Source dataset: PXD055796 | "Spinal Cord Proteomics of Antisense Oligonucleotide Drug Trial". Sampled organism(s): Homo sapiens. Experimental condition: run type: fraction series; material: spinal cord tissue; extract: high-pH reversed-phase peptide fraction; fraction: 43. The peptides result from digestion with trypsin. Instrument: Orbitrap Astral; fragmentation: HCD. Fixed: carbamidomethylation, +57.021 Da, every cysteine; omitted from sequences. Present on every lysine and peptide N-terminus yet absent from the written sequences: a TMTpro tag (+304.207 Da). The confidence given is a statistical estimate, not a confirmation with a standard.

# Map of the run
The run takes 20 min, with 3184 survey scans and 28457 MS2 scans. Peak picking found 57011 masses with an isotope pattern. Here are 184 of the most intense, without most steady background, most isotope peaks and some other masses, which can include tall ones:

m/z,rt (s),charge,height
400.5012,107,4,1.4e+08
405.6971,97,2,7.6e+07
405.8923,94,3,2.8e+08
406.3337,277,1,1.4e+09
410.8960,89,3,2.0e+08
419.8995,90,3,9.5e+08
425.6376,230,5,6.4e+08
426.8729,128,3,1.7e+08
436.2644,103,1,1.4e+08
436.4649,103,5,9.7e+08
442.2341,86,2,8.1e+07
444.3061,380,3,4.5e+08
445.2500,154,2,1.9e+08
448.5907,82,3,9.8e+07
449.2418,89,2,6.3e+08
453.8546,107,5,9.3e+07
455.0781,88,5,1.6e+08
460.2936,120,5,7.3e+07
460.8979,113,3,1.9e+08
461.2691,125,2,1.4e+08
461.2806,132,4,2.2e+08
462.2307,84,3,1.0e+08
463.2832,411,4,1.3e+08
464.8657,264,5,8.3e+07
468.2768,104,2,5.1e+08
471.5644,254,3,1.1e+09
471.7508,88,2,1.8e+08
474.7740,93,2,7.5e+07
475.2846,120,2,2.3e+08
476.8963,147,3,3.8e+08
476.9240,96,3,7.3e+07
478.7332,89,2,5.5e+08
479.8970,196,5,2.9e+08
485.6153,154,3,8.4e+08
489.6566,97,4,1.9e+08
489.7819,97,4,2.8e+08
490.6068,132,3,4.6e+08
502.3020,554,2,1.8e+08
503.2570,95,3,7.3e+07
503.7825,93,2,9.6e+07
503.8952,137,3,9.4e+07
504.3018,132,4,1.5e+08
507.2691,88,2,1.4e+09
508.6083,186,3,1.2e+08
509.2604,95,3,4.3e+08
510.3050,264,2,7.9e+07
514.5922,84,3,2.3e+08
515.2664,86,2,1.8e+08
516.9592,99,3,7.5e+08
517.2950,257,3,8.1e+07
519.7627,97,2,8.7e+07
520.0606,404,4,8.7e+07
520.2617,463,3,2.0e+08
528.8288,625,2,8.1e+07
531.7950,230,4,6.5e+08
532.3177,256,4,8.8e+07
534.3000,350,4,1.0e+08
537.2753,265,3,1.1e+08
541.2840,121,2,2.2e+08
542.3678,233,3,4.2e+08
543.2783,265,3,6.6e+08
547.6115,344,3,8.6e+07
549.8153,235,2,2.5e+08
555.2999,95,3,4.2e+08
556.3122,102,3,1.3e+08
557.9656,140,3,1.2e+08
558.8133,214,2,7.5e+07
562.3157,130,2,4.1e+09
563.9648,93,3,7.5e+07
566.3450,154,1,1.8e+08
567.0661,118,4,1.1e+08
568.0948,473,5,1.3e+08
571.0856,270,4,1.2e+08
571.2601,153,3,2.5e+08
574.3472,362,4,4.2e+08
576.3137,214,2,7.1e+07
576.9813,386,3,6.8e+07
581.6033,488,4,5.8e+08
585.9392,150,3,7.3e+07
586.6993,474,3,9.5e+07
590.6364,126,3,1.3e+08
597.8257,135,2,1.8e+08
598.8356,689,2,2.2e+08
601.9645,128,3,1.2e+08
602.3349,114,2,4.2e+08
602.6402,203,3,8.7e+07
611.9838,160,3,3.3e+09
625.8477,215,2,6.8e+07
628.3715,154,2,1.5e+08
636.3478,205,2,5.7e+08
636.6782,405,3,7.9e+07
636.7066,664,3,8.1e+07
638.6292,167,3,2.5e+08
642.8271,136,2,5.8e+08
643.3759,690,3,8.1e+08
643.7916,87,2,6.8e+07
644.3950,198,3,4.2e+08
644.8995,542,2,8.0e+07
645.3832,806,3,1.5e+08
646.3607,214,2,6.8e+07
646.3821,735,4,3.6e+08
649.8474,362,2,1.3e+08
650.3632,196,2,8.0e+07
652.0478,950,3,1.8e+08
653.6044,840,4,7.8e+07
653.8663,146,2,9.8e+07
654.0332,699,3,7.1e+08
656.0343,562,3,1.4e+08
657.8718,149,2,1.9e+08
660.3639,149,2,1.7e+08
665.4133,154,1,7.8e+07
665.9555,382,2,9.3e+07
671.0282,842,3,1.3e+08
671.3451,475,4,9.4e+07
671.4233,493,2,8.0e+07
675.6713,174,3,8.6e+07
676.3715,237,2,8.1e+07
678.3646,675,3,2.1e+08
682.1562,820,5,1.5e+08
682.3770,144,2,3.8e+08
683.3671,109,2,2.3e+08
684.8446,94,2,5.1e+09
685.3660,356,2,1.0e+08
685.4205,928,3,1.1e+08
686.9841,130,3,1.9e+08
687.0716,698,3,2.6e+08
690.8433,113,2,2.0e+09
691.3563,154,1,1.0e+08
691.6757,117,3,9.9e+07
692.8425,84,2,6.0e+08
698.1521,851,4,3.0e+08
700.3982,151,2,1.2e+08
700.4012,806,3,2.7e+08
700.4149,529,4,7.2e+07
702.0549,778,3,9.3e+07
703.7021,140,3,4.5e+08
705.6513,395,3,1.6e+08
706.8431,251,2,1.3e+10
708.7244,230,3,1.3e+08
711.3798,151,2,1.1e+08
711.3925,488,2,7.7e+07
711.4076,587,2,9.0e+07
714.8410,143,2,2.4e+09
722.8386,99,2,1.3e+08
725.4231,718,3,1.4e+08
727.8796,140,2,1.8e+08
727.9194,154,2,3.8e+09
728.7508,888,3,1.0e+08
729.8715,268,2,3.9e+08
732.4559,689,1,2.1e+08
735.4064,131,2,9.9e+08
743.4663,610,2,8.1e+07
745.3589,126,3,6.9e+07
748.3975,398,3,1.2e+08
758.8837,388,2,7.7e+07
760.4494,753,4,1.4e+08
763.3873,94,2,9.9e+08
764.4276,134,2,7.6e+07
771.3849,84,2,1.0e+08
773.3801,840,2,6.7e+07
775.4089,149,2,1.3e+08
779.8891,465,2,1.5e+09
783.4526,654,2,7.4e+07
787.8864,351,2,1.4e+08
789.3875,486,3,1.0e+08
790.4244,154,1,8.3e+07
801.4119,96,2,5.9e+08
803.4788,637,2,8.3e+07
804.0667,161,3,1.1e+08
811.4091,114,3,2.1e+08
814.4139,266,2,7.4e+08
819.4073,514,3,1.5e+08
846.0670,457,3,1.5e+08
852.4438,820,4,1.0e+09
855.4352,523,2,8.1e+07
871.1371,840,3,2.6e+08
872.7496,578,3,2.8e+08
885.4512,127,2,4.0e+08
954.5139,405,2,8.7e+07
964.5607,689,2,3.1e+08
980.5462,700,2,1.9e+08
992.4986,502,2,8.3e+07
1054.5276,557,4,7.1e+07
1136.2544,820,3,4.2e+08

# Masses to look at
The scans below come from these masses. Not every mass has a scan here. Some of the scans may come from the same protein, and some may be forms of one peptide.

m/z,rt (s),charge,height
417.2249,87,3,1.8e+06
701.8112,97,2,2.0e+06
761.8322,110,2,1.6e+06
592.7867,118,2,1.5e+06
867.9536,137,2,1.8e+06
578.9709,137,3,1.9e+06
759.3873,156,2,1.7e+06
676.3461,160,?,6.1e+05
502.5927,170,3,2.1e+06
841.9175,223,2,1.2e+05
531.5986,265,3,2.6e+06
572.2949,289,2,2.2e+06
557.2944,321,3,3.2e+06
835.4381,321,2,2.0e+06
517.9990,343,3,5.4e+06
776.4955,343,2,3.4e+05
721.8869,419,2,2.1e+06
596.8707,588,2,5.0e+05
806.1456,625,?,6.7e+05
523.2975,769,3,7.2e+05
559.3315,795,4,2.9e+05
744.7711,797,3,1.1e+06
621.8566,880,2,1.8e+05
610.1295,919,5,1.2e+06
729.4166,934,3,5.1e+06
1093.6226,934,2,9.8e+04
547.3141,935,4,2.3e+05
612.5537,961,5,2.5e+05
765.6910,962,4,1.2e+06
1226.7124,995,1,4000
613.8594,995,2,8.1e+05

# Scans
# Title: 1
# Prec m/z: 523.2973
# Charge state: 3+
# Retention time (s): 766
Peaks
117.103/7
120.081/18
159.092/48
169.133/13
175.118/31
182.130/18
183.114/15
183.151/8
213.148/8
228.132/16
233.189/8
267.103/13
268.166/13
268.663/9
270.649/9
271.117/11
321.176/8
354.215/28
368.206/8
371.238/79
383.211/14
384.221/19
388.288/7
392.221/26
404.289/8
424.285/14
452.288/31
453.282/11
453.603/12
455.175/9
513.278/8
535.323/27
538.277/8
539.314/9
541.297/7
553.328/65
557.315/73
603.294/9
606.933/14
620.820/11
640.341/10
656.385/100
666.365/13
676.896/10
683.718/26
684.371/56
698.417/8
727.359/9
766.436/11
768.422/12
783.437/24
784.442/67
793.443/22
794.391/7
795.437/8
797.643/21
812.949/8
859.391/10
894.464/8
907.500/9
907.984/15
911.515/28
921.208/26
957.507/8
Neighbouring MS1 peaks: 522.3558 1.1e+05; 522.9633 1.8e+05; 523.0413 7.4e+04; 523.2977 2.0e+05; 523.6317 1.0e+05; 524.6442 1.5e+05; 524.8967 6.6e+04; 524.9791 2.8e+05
Likeliest peptide: FTMVQVWPVR as its M+1 isotope (confident)
From: V-type proton ATPase catalytic subunit A (ATP6V1A, P38606)
Fragment ions: y5 = 656.385; y3 = 371.238; y4 = 557.315; y6 = 784.442; b2 = 553.328; b3 = 684.371; Imm-W = 159.092; y1 = 175.118; y3-NH3 = 354.215; b2-H2O = 535.323; b4 = 783.437; Imm-F = 120.081; internal-VQ = 228.132; a1 = 424.285; b3-H2O = 666.365; y4-NH3^2 = 270.649; b5-NH3 = 894.464; internal-VQVW = 513.278

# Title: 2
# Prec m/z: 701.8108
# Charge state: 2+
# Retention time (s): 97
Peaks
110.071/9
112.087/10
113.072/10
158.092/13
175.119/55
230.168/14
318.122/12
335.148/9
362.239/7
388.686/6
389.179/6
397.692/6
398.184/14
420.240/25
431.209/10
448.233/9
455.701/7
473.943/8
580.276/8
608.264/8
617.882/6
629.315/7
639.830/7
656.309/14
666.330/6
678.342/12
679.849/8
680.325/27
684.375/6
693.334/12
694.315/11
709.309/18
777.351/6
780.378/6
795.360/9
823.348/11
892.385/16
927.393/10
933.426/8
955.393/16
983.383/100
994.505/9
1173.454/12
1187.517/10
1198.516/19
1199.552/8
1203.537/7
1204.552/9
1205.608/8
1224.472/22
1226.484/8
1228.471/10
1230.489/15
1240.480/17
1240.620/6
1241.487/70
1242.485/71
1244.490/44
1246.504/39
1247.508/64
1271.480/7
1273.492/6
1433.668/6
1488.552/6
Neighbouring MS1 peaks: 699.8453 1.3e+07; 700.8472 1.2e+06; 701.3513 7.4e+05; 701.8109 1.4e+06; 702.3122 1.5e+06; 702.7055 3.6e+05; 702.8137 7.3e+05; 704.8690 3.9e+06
Likeliest peptide: DCNTCICR (confident)
From: von Willebrand factor (VWF, P04275)
Fragment ions: y7 = 983.383; y1 = 175.119; b1 = 420.240; y5 = 709.309; b5 = 955.393; y1-NH3 = 158.092; y2-NH3 = 318.122; y6 = 823.348; b3 = 694.315; y3-NH3 = 431.209; a5 = 927.393; Imm-R-NH3 = 112.087; y3 = 448.233; b4 = 795.360; y2 = 335.148; y4 = 608.264; b2 = 580.276; b4-H2O = 777.351

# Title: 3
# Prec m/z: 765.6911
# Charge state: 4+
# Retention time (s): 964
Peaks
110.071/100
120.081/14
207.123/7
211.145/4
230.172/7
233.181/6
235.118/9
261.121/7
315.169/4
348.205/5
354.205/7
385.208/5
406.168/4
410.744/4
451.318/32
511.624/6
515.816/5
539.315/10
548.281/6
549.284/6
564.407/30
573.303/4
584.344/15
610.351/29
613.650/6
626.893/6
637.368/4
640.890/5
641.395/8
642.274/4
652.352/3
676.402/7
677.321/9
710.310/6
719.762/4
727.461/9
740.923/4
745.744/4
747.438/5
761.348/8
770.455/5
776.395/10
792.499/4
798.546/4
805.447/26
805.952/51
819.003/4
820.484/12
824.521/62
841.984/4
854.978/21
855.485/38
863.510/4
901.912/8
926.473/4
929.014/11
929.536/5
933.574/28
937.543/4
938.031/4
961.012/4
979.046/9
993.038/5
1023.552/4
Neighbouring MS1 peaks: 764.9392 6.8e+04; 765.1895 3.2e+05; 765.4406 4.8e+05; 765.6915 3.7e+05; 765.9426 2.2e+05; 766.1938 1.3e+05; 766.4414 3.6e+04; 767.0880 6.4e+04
Likeliest peptide: SFAPILPHLAEEVFQHIPYIK as its M+2 isotope (confident)
From: Isoleucine--tRNA ligase, mitochondrial (IARS2, Q9NSE4)
Fragment ions: Imm-H = 110.071; y4 = 824.521; b12^2+i = 805.952; b13^2+i = 855.485; y1 = 451.318; y2 = 564.407; b3 = 610.351; b6 = 933.574; b12^2 = 805.447; b13^2 = 854.978; b8^2 = 584.344; Imm-F = 120.081; b5 = 820.484; b2 = 539.315; internal-PH = 235.118; internal-PHLAEE = 677.321; y3 = 727.461; b9^2+i = 641.395; b10^2 = 676.402; internal-PY = 261.121; internal-PH-CO = 207.123; internal-PHLAE+i = 549.284; internal-PHLAE = 548.281; internal-LPH = 348.205; b9^2 = 640.890; b11^2 = 740.923; internal-PI = 211.145

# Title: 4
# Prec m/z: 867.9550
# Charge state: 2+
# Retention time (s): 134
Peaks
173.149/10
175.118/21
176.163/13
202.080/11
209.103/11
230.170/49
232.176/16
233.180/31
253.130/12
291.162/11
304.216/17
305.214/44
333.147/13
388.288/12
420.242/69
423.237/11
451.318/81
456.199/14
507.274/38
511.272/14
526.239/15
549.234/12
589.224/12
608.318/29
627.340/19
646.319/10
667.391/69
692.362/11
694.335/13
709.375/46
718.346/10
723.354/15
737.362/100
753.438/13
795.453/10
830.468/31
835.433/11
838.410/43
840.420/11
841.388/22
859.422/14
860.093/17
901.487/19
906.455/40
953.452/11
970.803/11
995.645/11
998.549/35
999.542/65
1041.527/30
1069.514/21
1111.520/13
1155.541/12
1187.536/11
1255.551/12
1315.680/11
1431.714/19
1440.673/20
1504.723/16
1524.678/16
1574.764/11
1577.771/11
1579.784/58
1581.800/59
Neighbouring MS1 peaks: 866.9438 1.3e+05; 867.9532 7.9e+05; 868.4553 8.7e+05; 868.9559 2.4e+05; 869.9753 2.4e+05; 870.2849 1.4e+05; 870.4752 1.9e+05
Likeliest peptide: DSTEPAYSEK (confident)
From: Elongation factor 1-alpha 2 (EEF1A2, Q05639)
Fragment ions: b4 = 737.362; y1 = 451.318; b1 = 420.242; y3 = 667.391; whole tag = 305.214; b2 = 507.274; y6 = 998.549; y4 = 830.468; b3 = 608.318; y5 = 901.487; b8 = 1155.541; y9 = 1315.680

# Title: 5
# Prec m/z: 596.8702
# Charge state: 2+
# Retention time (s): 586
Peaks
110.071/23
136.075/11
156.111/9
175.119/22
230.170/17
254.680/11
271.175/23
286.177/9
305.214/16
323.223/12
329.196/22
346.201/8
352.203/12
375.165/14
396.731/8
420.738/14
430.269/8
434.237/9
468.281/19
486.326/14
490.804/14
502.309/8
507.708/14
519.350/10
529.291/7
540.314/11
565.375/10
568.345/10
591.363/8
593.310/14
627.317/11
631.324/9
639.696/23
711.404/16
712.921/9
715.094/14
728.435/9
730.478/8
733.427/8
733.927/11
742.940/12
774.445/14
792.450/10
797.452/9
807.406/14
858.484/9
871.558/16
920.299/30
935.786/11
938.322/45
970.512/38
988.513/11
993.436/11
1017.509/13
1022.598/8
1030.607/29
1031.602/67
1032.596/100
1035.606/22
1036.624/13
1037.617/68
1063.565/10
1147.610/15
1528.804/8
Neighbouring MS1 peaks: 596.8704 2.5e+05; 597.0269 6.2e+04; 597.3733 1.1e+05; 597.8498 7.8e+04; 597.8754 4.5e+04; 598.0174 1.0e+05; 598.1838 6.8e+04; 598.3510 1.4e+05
Likeliest peptide: ITWSIIR (possible)
From: V-type proton ATPase catalytic subunit A (ATP6V1A, P38606), if the peptide is right
Fragment ions: y2-NH3 = 271.175; y1 = 175.119; whole tag = 305.214; b4-H2O = 774.445; b2 = 519.350; b4 = 792.450

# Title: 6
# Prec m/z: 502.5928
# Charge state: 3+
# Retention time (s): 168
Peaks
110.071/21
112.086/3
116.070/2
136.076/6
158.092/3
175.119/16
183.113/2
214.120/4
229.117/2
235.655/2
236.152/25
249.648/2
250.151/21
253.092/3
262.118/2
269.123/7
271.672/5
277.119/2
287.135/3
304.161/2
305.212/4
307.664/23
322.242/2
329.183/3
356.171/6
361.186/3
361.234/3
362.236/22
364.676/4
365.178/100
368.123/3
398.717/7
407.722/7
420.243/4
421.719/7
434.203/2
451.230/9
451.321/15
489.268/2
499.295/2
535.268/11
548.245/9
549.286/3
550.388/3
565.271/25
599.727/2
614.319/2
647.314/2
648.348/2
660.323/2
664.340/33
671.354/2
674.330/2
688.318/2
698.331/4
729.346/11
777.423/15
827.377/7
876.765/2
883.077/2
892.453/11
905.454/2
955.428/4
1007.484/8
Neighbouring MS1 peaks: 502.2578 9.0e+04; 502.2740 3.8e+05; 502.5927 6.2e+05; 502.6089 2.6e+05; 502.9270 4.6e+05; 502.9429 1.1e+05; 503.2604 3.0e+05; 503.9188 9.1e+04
Likeliest peptide: GHDDIVNFER (confident)
From: Pleckstrin homology domain-containing family A member 7 (PLEKHA7, Q6IQ23)
Fragment ions: b4^2 = 365.178; y5 = 664.340; y4 = 565.271; b3^2 = 307.664; b1 = 362.236; Imm-H = 110.071; b2^2 = 250.151; y1 = 175.119; y6 = 777.423; y7 = 892.453; b4 = 729.346; y4-NH3 = 548.245; y3 = 451.230; y8 = 1007.484; b5^2 = 421.719; b4-H2O^2 = 356.171; internal-VN = 214.120; whole tag = 305.212; y1-NH3 = 158.092; internal-VNF = 361.186; internal-HD = 253.092; Imm-R-NH3 = 112.086; y2-NH3 = 287.135; b2 = 499.295; internal-FE = 277.119; internal-NF = 262.118; y3-NH3 = 434.203; b3 = 614.319; y5-NH3 = 647.314; internal-DI = 229.117; y2 = 304.161

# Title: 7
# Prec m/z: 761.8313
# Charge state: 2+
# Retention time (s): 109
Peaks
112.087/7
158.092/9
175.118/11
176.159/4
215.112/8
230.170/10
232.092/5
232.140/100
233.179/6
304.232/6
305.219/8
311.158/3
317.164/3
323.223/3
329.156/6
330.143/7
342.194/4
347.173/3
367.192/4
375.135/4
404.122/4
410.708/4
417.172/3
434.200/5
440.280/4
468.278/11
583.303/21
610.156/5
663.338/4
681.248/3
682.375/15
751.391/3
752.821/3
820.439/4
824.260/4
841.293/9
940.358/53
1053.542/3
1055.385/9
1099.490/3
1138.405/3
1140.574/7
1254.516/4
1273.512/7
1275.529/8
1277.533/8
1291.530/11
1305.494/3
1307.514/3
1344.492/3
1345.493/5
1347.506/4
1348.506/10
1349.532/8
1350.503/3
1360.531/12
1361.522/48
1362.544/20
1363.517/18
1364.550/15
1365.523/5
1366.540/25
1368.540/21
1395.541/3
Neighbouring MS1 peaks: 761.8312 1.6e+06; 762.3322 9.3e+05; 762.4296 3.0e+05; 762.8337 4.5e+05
Likeliest peptide: YDVCSCSDGR (confident)
From: von Willebrand factor (VWF, P04275)
Fragment ions: y2 = 232.140; y8 = 940.358; b2 = 583.303; b3 = 682.375; b8 = 1291.530; b1 = 468.278; y1 = 175.118; y1-NH3 = 158.092; y9 = 1055.385; y7 = 841.293; y2-NH3 = 215.112; b8-H2O = 1273.512; Imm-R-NH3 = 112.087; y3-NH3 = 330.143; y3-H2O = 329.156; y4 = 434.200; y7-NH3 = 824.260; a1 = 440.280; internal-DVC = 375.135; y4-NH3 = 417.172; y3 = 347.173; prec-H2O^2 = 752.821

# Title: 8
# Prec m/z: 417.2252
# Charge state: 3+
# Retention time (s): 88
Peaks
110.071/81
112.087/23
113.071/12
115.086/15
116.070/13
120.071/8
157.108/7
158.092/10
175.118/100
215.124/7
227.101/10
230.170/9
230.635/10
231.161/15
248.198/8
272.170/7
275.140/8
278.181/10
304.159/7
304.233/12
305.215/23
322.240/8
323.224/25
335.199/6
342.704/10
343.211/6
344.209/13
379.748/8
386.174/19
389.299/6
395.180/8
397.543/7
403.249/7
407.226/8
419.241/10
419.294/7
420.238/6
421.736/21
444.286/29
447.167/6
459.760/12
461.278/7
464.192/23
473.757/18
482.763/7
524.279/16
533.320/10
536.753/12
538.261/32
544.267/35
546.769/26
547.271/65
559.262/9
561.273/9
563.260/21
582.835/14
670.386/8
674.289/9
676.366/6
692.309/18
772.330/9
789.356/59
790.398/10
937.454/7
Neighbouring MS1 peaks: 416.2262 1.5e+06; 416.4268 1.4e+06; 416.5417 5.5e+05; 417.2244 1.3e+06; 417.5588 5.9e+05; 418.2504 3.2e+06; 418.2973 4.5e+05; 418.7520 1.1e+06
Likeliest peptide: RPEVCER (confident)
From: Thrombospondin-2 (THBS2, P35442)
Fragment ions: y1 = 175.118; y6 = 789.356; Imm-R-NH3 = 112.087; y3 = 464.192; whole tag = 305.215; y4 = 563.260; y6-H2O^2 = 386.174; b5^2 = 473.757; y5 = 692.309; b1^2 = 231.161; b3^2 = 344.209; y1-NH3 = 158.092; y5-H2O = 674.289; y6-NH3 = 772.330; b3-NH3 = 670.386; y6^2 = 395.180; y1-H2O = 157.108; y2 = 304.159; b3-H2O^2 = 335.199; y3-NH3 = 447.167

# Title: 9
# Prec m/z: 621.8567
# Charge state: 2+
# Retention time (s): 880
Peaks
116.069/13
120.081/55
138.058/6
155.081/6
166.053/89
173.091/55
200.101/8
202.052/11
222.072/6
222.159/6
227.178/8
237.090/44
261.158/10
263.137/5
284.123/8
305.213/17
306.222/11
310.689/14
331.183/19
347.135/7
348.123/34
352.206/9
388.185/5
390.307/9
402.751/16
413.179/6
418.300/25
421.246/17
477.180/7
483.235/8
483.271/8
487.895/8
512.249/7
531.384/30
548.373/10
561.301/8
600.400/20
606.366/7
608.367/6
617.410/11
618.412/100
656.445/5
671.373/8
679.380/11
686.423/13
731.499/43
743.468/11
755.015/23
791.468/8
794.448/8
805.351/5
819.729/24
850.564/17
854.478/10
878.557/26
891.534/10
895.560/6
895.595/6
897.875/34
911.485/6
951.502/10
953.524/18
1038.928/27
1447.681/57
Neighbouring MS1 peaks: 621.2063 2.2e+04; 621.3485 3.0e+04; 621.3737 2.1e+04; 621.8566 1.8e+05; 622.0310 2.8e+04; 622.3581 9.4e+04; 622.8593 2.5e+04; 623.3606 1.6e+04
Likeliest peptide: LISLFQAM(ox) (probable); alternatively IISLFQAM(ox) (unlikely)
From: Plectin (PLEC, Q15149) (or a close relative)
Fragment ions, taking the likeliest candidate: b3 = 618.412; y1 = 166.053; Imm-F = 120.081; y2-CH4SO = 173.091; y2 = 237.090; b4 = 731.499; y3-NH3 = 348.123; b2 = 531.384; b5 = 878.557; b1 = 418.300; b3-H2O = 600.400; whole tag = 305.213; internal-LF = 261.158; a1 = 390.307; y5-CH4SO = 561.301; internal-QA = 200.101

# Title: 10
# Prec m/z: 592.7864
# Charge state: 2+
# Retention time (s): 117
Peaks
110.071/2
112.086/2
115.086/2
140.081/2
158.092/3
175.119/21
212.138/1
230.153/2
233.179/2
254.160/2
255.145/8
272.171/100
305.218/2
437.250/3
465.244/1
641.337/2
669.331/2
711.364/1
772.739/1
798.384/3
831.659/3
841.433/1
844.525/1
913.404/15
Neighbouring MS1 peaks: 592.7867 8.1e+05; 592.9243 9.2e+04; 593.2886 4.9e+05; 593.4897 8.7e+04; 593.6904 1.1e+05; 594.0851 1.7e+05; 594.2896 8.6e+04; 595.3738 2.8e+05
Likeliest peptide: CGFEDPR (confident)
From: Plectin (PLEC, Q15149)
Fragment ions: y2 = 272.171; y1 = 175.119; b5 = 913.404; y2-NH3 = 255.145; b4 = 798.384; a1 = 437.250; y1-NH3 = 158.092; a3 = 641.337; y2-H2O = 254.160; b3 = 669.331; Imm-R-NH3 = 112.086; b1 = 465.244

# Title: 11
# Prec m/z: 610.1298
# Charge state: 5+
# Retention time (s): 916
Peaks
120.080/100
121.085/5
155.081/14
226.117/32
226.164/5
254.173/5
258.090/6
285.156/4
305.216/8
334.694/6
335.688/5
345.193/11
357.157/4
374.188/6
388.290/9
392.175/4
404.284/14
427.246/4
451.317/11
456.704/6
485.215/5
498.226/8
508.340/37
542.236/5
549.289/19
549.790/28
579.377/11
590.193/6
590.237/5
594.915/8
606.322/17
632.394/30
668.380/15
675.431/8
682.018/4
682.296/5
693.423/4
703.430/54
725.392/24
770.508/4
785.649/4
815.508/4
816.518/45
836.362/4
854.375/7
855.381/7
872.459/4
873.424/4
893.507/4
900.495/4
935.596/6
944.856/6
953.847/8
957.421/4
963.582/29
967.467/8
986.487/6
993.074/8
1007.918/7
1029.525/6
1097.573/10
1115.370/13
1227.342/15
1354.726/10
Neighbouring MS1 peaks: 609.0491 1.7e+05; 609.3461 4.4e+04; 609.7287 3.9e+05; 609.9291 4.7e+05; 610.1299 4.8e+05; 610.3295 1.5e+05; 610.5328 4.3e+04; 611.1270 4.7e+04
Likeliest peptide: VLDALFPCVQGGTTAIPGAFGCGK as its M+2 isotope (probable)
From: V-type proton ATPase catalytic subunit A (ATP6V1A, P38606)
Fragment ions: Imm-F = 120.080; b4 = 703.430; b5 = 816.518; y2 = 508.340; internal-PGA = 226.117; b3 = 632.394; b6 = 963.582; y8^2+i = 549.790; y4 = 725.392; y8^2 = 549.289; prec-NH3^5 = 606.322; y3 = 668.380; b1 = 404.284; internal-PG = 155.081; y1 = 451.317; y8 = 1097.573; a4 = 675.431; whole tag = 305.216; internal-PC = 258.090; y3^2 = 334.694; Imm-F+i = 121.085; internal-PCVQ = 485.215; y1^2 = 226.164; internal-PCVQG = 542.236; internal-PGAFGC = 590.237; internal-VQG = 285.156; internal-PCV = 357.157; y5 = 872.459

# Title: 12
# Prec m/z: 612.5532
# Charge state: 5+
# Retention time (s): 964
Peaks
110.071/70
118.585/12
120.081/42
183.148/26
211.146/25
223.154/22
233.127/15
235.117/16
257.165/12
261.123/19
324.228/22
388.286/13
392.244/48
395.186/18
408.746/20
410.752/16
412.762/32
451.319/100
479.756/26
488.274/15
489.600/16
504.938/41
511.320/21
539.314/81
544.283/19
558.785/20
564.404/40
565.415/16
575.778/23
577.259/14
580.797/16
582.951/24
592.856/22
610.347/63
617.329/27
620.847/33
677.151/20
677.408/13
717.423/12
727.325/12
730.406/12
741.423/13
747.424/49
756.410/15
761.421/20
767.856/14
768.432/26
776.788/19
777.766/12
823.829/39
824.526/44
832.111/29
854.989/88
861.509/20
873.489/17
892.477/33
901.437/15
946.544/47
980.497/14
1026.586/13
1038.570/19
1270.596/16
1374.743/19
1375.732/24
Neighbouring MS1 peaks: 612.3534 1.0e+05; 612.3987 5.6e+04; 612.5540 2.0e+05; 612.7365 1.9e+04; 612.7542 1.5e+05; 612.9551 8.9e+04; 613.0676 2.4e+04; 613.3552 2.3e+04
Likeliest peptide: SFAPILPHLAEEVFQHIPYIK as its M+1 isotope (probable)
From: Isoleucine--tRNA ligase, mitochondrial (IARS2, Q9NSE4)
Fragment ions: y1 = 451.319; b13^2 = 854.989; b2 = 539.314; Imm-H = 110.071; b3 = 610.347; b1 = 392.244; y4 = 824.526; Imm-F = 120.081; y2 = 564.404; y4^2 = 412.762; b19^3 = 832.111; internal-PIL = 324.228; a2 = 511.320; b18^3 = 777.766

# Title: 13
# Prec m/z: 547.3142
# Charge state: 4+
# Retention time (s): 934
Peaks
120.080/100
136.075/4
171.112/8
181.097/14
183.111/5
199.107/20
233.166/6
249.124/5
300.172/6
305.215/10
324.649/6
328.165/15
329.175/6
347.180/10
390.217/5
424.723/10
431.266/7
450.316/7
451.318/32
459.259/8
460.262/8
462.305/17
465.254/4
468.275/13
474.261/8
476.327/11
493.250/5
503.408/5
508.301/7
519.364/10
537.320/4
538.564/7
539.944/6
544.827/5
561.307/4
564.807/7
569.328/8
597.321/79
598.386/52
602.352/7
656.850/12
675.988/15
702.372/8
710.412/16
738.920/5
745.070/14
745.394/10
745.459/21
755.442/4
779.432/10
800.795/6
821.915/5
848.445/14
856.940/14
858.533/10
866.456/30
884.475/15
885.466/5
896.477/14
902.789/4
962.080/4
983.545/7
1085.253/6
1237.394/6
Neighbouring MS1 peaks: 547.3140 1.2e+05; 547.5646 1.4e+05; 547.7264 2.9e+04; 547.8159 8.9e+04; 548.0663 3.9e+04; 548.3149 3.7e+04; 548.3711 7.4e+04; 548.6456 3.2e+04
Likeliest peptide: YEISSVPTFLFFK (confident)
From: Glutaredoxin-3 (GLRX3, O76003)
Fragment ions: Imm-F = 120.080; b2 = 597.321; y2 = 598.386; y1 = 451.318; b5-H2O = 866.456; y3 = 745.459; internal-PT = 199.107; b3 = 710.412; b5 = 884.475; internal-PT-H2O = 181.097; b1 = 468.275; whole tag = 305.215; y4 = 858.533; b4-H2O = 779.432; a2 = 569.328; internal-PT-CO = 171.112; internal-PTFL = 459.259; y7^2 = 602.352; b6 = 983.545; y6-H2O^2 = 544.827; internal-TF = 249.124; y10^2 = 738.920; Imm-Y = 136.075

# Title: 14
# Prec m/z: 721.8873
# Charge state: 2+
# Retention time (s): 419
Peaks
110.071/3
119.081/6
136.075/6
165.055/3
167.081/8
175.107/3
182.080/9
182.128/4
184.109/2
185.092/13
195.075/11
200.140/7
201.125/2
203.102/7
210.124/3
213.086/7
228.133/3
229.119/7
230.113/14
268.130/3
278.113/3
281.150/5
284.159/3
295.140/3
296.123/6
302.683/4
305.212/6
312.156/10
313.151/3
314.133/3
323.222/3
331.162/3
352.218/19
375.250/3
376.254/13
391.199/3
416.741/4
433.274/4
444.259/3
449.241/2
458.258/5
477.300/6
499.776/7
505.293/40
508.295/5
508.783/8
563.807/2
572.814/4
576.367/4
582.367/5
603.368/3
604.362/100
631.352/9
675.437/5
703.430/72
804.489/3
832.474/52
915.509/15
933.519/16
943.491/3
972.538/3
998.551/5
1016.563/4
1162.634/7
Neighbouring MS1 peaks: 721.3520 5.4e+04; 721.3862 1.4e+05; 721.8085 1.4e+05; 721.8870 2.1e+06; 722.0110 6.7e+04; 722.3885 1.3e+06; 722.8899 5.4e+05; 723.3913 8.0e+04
Likeliest peptide: AEVVETTQVY (confident)
From: Plectin (PLEC, Q15149)
Fragment ions: b3 = 604.362; b4 = 703.430; b5 = 832.474; b2 = 505.293; b6 = 933.519; b6-H2O = 915.509; internal-TQ = 230.113; b1 = 376.254; internal-TT-H2O = 185.092; y1 = 182.080; internal-TT = 203.102; internal-EV = 229.119; b8 = 1162.634; internal-QV-CO = 200.140; Imm-Y = 136.075; whole tag = 305.212; a2 = 477.300; y2 = 281.150; a4 = 675.437; a3 = 576.367; b7-H2O = 1016.563; y3-H2O = 391.199; internal-QV = 228.133; internal-TTQ-H2O = 313.151; internal-TT-CO = 175.107; internal-TTQ = 331.162; internal-EV-CO = 201.125

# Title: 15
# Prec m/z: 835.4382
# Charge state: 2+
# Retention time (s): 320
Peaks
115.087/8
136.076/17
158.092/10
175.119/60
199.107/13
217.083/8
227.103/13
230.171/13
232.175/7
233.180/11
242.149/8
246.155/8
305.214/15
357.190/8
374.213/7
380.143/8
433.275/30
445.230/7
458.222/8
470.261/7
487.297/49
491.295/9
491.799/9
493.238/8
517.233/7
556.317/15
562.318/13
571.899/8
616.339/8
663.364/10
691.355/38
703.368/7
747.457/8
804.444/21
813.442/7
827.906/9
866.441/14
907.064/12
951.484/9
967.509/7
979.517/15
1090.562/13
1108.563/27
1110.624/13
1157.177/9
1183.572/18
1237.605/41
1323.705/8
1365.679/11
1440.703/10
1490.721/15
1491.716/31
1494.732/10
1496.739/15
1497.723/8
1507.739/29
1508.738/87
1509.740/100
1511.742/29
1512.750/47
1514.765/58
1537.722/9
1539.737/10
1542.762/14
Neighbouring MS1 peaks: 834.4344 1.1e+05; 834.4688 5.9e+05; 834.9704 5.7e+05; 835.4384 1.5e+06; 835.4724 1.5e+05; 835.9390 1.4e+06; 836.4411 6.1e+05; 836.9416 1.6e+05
Likeliest peptide: QEELYSELQAR (confident)
From: Plectin (PLEC, Q15149)
Fragment ions: y1 = 175.119; y4 = 487.297; y10 = 1237.605; b3 = 691.355; b1 = 433.275; y9 = 1108.563; b4 = 804.444; b7 = 1183.572; Imm-Y = 136.076; y8 = 979.517; whole tag = 305.214; y7 = 866.441; b2 = 562.318; y9-H2O = 1090.562; y1-NH3 = 158.092; a3 = 663.364; internal-YSE = 380.143; y2 = 246.155; y3-NH3 = 357.190; internal-SELQ = 458.222; y5 = 616.339; y3 = 374.213; y6 = 703.368; b5 = 967.509

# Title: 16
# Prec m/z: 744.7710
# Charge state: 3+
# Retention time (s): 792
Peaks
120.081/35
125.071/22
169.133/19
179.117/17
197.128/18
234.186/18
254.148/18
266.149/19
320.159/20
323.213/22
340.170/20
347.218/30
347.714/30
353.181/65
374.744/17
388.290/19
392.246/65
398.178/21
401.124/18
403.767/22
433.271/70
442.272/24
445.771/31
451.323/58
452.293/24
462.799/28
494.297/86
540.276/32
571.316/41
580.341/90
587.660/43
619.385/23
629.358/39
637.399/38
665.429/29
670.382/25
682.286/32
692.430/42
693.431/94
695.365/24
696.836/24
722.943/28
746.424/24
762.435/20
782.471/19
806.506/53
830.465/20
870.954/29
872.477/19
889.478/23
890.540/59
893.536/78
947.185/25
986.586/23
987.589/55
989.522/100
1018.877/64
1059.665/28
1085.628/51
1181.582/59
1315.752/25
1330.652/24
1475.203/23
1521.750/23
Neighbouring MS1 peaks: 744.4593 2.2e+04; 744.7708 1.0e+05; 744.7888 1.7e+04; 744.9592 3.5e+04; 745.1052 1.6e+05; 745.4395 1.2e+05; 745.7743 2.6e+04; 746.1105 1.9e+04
Likeliest peptide: QFLISPPASPPVGWK (confident)
From: Calcipressin-1 (RCAN1, P53805) (or a close relative)
Fragment ions: b3 = 693.431; b2 = 580.341; y6^2 = 494.297; b5 = 893.536; b1 = 433.271; internal-SPPA = 353.181; y5 = 890.540; y1 = 451.323; y6 = 987.589; b4 = 806.506; y2 = 637.399; Imm-F = 120.081; y5^2 = 445.771; y3^2 = 347.714; a3 = 665.429; y10^2 = 670.382; y2-H2O = 619.385; internal-PPA = 266.149; internal-PVG = 254.148

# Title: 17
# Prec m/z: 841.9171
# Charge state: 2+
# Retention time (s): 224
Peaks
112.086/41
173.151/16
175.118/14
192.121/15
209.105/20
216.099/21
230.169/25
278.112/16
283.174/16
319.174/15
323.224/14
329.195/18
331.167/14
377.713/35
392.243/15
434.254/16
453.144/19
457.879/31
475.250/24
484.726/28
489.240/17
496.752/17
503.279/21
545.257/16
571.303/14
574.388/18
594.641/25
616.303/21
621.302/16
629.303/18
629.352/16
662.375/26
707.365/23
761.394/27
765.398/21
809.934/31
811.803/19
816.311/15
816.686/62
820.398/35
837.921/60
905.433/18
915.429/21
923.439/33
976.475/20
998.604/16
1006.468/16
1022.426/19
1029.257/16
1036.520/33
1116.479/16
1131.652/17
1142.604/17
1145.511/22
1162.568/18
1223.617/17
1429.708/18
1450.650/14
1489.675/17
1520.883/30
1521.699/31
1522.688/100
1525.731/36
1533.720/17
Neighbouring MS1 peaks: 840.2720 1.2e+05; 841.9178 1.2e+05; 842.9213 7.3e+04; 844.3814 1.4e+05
Likeliest peptide: SEWSELQSQER (confident)
From: Tyrosine-protein phosphatase non-receptor type 12 (PTPN12, Q05209)
Fragment ions: Imm-R-NH3 = 112.086; b5 = 923.439; b6 = 1036.520; b3 = 707.365; y9-NH3 = 1145.511; b2-H2O = 503.279; y8 = 976.475; b5-H2O = 905.433; y5-H2O = 629.303; b1 = 392.243; y1 = 175.118

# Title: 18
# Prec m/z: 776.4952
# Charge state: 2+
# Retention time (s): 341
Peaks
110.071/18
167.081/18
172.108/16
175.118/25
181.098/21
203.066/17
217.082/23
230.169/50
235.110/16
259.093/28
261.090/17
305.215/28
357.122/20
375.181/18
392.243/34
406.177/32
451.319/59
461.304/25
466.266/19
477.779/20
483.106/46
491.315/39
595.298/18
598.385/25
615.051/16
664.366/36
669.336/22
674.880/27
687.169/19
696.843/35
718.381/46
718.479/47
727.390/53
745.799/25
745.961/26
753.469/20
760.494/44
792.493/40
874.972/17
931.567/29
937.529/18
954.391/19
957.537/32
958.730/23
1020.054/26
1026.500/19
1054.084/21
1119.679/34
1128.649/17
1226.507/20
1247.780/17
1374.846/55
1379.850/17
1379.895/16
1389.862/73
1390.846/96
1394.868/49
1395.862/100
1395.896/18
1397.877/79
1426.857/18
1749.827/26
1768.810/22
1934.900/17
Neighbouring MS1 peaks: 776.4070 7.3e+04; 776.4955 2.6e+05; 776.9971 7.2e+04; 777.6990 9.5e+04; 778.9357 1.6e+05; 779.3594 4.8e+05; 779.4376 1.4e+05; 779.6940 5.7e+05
Likeliest peptide: SVIRPPFK (probable)
From: Dynactin subunit 5 (DCTN5, Q9BTE1)
Fragment ions: y1 = 451.319; b4 = 760.494; y4 = 792.493; b2 = 491.315; b1 = 392.243; y5-NH3 = 931.567; whole tag = 305.215; y2 = 598.385

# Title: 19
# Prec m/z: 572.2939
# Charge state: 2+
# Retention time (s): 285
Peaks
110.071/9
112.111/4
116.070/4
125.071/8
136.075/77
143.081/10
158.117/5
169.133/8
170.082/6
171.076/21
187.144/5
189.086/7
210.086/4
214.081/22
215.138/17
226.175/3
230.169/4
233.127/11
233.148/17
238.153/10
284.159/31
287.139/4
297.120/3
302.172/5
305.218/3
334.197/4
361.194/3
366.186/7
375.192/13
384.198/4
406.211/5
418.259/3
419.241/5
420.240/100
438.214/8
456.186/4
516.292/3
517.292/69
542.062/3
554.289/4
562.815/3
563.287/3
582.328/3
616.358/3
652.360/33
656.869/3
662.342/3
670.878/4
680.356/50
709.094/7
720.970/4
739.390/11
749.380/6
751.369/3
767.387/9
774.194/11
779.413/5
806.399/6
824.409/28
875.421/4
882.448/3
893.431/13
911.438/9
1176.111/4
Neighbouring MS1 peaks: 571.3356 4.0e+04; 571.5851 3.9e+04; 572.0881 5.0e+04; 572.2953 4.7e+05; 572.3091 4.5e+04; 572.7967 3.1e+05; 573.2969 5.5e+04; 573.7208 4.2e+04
Likeliest peptide: DPYSGSTI (confident)
From: Plectin (PLEC, Q15149)
Fragment ions: b1 = 420.240; Imm-Y = 136.075; b2 = 517.292; b3 = 680.356; a3 = 652.360; b5 = 824.409; internal-ST-H2O = 171.076; y2 = 233.148; y2-H2O = 215.138; b6-H2O = 893.431; a4 = 739.390; b6 = 911.438; b4 = 767.387; internal-ST = 189.086; b4-H2O = 749.380; b5-H2O = 806.399; y3-H2O = 302.172; b3-H2O = 662.342; prec-H2O^2 = 563.287

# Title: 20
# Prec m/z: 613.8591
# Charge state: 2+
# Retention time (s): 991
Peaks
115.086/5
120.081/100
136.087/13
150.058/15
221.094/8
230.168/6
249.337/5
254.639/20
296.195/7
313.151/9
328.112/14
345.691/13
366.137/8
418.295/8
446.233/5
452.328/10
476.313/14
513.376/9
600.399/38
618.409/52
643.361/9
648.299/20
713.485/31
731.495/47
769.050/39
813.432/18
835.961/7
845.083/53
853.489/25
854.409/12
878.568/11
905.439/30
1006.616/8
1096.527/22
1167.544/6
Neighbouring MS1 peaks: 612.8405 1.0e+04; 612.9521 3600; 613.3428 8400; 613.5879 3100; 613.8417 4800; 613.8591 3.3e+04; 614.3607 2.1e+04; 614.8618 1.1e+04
Against scan 9, this peptide measures about 16.00 Da lighter. Shared peaks include that scan's b1, b3, b4 and b5. Moved by the same mass: scan 9's y1 to 150.058, y2 to 221.094.
Likeliest peptide: LISLFQAM (probable); alternatively IISLFQAM (unlikely)
From: Plectin (PLEC, Q15149) (or a close relative)
Fragment ions, taking the likeliest candidate: Imm-F = 120.081; b3 = 618.409; b4 = 731.495; b3-H2O = 600.399; b4-H2O = 713.485; y1 = 150.058; b5 = 878.568; b6 = 1006.616; y2 = 221.094; b1 = 418.295

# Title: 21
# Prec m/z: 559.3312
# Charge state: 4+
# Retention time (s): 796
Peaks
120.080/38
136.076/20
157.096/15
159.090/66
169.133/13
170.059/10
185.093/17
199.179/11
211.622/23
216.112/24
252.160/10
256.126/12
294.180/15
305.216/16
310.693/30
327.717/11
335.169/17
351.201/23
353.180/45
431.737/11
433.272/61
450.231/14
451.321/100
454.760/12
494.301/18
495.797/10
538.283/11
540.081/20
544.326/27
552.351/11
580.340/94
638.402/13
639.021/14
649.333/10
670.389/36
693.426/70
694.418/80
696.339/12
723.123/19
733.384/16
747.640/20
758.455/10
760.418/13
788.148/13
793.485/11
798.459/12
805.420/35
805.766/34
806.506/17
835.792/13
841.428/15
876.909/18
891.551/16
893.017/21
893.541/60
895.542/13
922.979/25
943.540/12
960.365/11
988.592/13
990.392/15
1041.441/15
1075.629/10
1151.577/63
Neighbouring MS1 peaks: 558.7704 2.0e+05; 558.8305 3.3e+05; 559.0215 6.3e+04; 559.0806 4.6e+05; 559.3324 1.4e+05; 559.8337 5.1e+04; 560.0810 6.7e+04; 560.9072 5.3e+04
Likeliest peptide: QFLISPPASPPVGWK as its M+2 isotope (confident)
From: Calcipressin-1 (RCAN1, P53805) (or a close relative)
Fragment ions: y1 = 451.321; b2 = 580.340; y3 = 694.418; b3 = 693.426; Imm-W = 159.090; b1 = 433.272; b5 = 893.541; internal-SPPA = 353.180; Imm-F = 120.080; y10^2 = 670.389; y2-NH3^2 = 310.693; internal-PPVG = 351.201; y6^2 = 494.301; internal-SP = 185.093; b4 = 806.506; whole tag = 305.216; internal-VG = 157.096; internal-PPV = 294.180; internal-PPASP = 450.231; internal-PAS = 256.126; a2 = 552.351; y4 = 793.485

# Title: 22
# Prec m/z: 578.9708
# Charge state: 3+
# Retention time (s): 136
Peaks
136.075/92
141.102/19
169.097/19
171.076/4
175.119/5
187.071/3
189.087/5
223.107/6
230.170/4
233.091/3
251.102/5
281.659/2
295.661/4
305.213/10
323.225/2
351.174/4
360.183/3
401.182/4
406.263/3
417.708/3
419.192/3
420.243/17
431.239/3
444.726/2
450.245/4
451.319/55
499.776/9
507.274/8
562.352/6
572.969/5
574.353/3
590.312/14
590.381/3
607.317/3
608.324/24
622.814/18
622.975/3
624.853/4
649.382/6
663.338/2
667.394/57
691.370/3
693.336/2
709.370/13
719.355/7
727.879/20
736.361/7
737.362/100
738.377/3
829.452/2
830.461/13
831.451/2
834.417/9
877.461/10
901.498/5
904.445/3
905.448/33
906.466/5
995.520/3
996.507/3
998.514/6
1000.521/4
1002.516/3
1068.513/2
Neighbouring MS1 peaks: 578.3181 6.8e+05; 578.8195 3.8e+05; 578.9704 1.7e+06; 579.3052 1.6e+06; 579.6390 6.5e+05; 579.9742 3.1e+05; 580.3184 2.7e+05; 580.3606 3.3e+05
The same neutral mass as scan 4, in a different charge state and at about the same time. Recurring here: scan 4's b1, b2, b3, b4, y1, y3, y4 and y5.
Likeliest peptide: DSTEPAYSEK (confident)
From: Elongation factor 1-alpha 2 (EEF1A2, Q05639)
Fragment ions: b4 = 737.362; Imm-Y = 136.075; y3 = 667.394; y1 = 451.319; b6 = 905.448; b3 = 608.324; internal-PA = 169.097; internal-PA-CO = 141.102; b1 = 420.243; b3-H2O = 590.312; y4 = 830.461; a4 = 709.370; whole tag = 305.213; a6 = 877.461; b5 = 834.417; y6^2 = 499.776; b2 = 507.274; b4-H2O = 719.355; y3-H2O = 649.382; internal-YS-CO = 223.107; y2-H2O = 562.352; y5 = 901.498; prec-H2O^3 = 572.969; internal-ST = 189.087; internal-YS = 251.102; internal-ST-H2O = 171.076; internal-PAYS = 419.192; internal-YS-H2O = 233.091; b7 = 1068.513

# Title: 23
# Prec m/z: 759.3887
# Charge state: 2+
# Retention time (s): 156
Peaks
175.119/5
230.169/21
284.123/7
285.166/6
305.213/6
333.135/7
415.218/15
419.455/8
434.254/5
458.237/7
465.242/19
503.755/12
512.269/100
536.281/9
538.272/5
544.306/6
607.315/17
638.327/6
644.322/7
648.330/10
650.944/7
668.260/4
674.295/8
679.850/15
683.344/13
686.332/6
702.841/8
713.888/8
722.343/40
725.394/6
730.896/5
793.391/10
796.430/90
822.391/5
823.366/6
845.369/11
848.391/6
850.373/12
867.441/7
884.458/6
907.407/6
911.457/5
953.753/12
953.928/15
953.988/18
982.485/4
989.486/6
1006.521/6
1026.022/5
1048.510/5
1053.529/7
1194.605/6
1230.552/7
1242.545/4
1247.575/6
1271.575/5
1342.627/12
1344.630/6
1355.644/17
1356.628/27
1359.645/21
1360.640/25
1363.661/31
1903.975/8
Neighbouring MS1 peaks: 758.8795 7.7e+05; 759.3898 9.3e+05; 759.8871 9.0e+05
Likeliest peptide: CAADAGRPPGEL (confident)
From: Inactive C-alpha-formylglycine-generating enzyme 2 (SUMF2, Q8NBJ7)
Fragment ions: y5 = 512.269; y8 = 796.430; b4 = 722.343; b1 = 465.242; b3 = 607.315; y4 = 415.218; b7^2 = 503.755; b2 = 536.281; y11 = 1053.529; internal-PGE = 284.123; b7-NH3 = 989.486; y7 = 725.394; whole tag = 305.213; internal-AGR = 285.166; y9 = 911.457; y10 = 982.485

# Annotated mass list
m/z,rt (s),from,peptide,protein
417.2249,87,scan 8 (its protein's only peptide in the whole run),RPEVCER,THBS2 (rests on one peptide)
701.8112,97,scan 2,DCNTCICR,VWF
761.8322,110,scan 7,YDVCSCSDGR,VWF
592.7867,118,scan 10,CGFEDPR,PLEC
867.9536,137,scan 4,DSTEPAYSEK,EEF1A2
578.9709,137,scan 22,DSTEPAYSEK,EEF1A2
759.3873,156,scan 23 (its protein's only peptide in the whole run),CAADAGRPPGEL,SUMF2 (rests on one peptide)
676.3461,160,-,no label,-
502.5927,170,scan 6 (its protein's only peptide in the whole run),GHDDIVNFER,PLEKHA7 (rests on one peptide)
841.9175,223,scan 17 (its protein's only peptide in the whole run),SEWSELQSQER,PTPN12 (rests on one peptide)
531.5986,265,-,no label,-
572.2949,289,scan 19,DPYSGSTI,PLEC
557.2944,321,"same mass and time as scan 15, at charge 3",QEELYSELQAR,PLEC
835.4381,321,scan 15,QEELYSELQAR,PLEC
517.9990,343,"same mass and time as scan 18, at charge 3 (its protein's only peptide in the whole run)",SVIRPPFK,DCTN5 (rests on one peptide)
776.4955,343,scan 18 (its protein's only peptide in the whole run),SVIRPPFK,DCTN5 (rests on one peptide)
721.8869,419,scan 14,AEVVETTQVY,PLEC
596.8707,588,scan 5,ITWSIIR (only a guess),"ATP6V1A, if the peptide is right"
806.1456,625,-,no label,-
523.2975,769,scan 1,FTMVQVWPVR as its M+1 isotope,ATP6V1A
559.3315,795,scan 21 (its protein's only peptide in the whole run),QFLISPPASPPVGWK as its M+2 isotope,RCAN1 (or a close relative) (rests on one peptide)
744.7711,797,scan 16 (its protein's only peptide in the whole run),QFLISPPASPPVGWK,RCAN1 (or a close relative) (rests on one peptide)
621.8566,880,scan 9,LISLFQAM(ox),PLEC (or a close relative)
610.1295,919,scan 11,VLDALFPCVQGGTTAIPGAFGCGK as its M+2 isotope,ATP6V1A
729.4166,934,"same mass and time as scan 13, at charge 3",YEISSVPTFLFFK,GLRX3
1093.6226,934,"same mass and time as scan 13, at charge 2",YEISSVPTFLFFK,GLRX3
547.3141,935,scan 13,YEISSVPTFLFFK,GLRX3
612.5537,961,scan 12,SFAPILPHLAEEVFQHIPYIK as its M+1 isotope,IARS2
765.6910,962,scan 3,SFAPILPHLAEEVFQHIPYIK as its M+2 isotope,IARS2
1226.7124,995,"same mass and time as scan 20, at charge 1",LISLFQAM,PLEC (or a close relative)
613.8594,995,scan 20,LISLFQAM,PLEC (or a close relative)

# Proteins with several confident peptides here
- Scans 1 and 11: 2 peptides of V-type proton ATPase catalytic subunit A (ATP6V1A, P38606). These scans cover residues 203-212 and 233-256 of its 617 residues. Scan 5 may belong here too.
- Scans 2 and 7: 2 peptides of von Willebrand factor (VWF, P04275). These scans cover residues 366-373 and 610-619 of its 2813 residues.
- Scans 9, 10, 14, 15, 19 and 20: 5 peptides of Plectin (PLEC, Q15149). These scans cover residues 3358-3368, 3575-3582, 3686-3695, 4159-4166 and 4494-4500 of its 4684 residues. 1 of the peptides could also come from a close relative.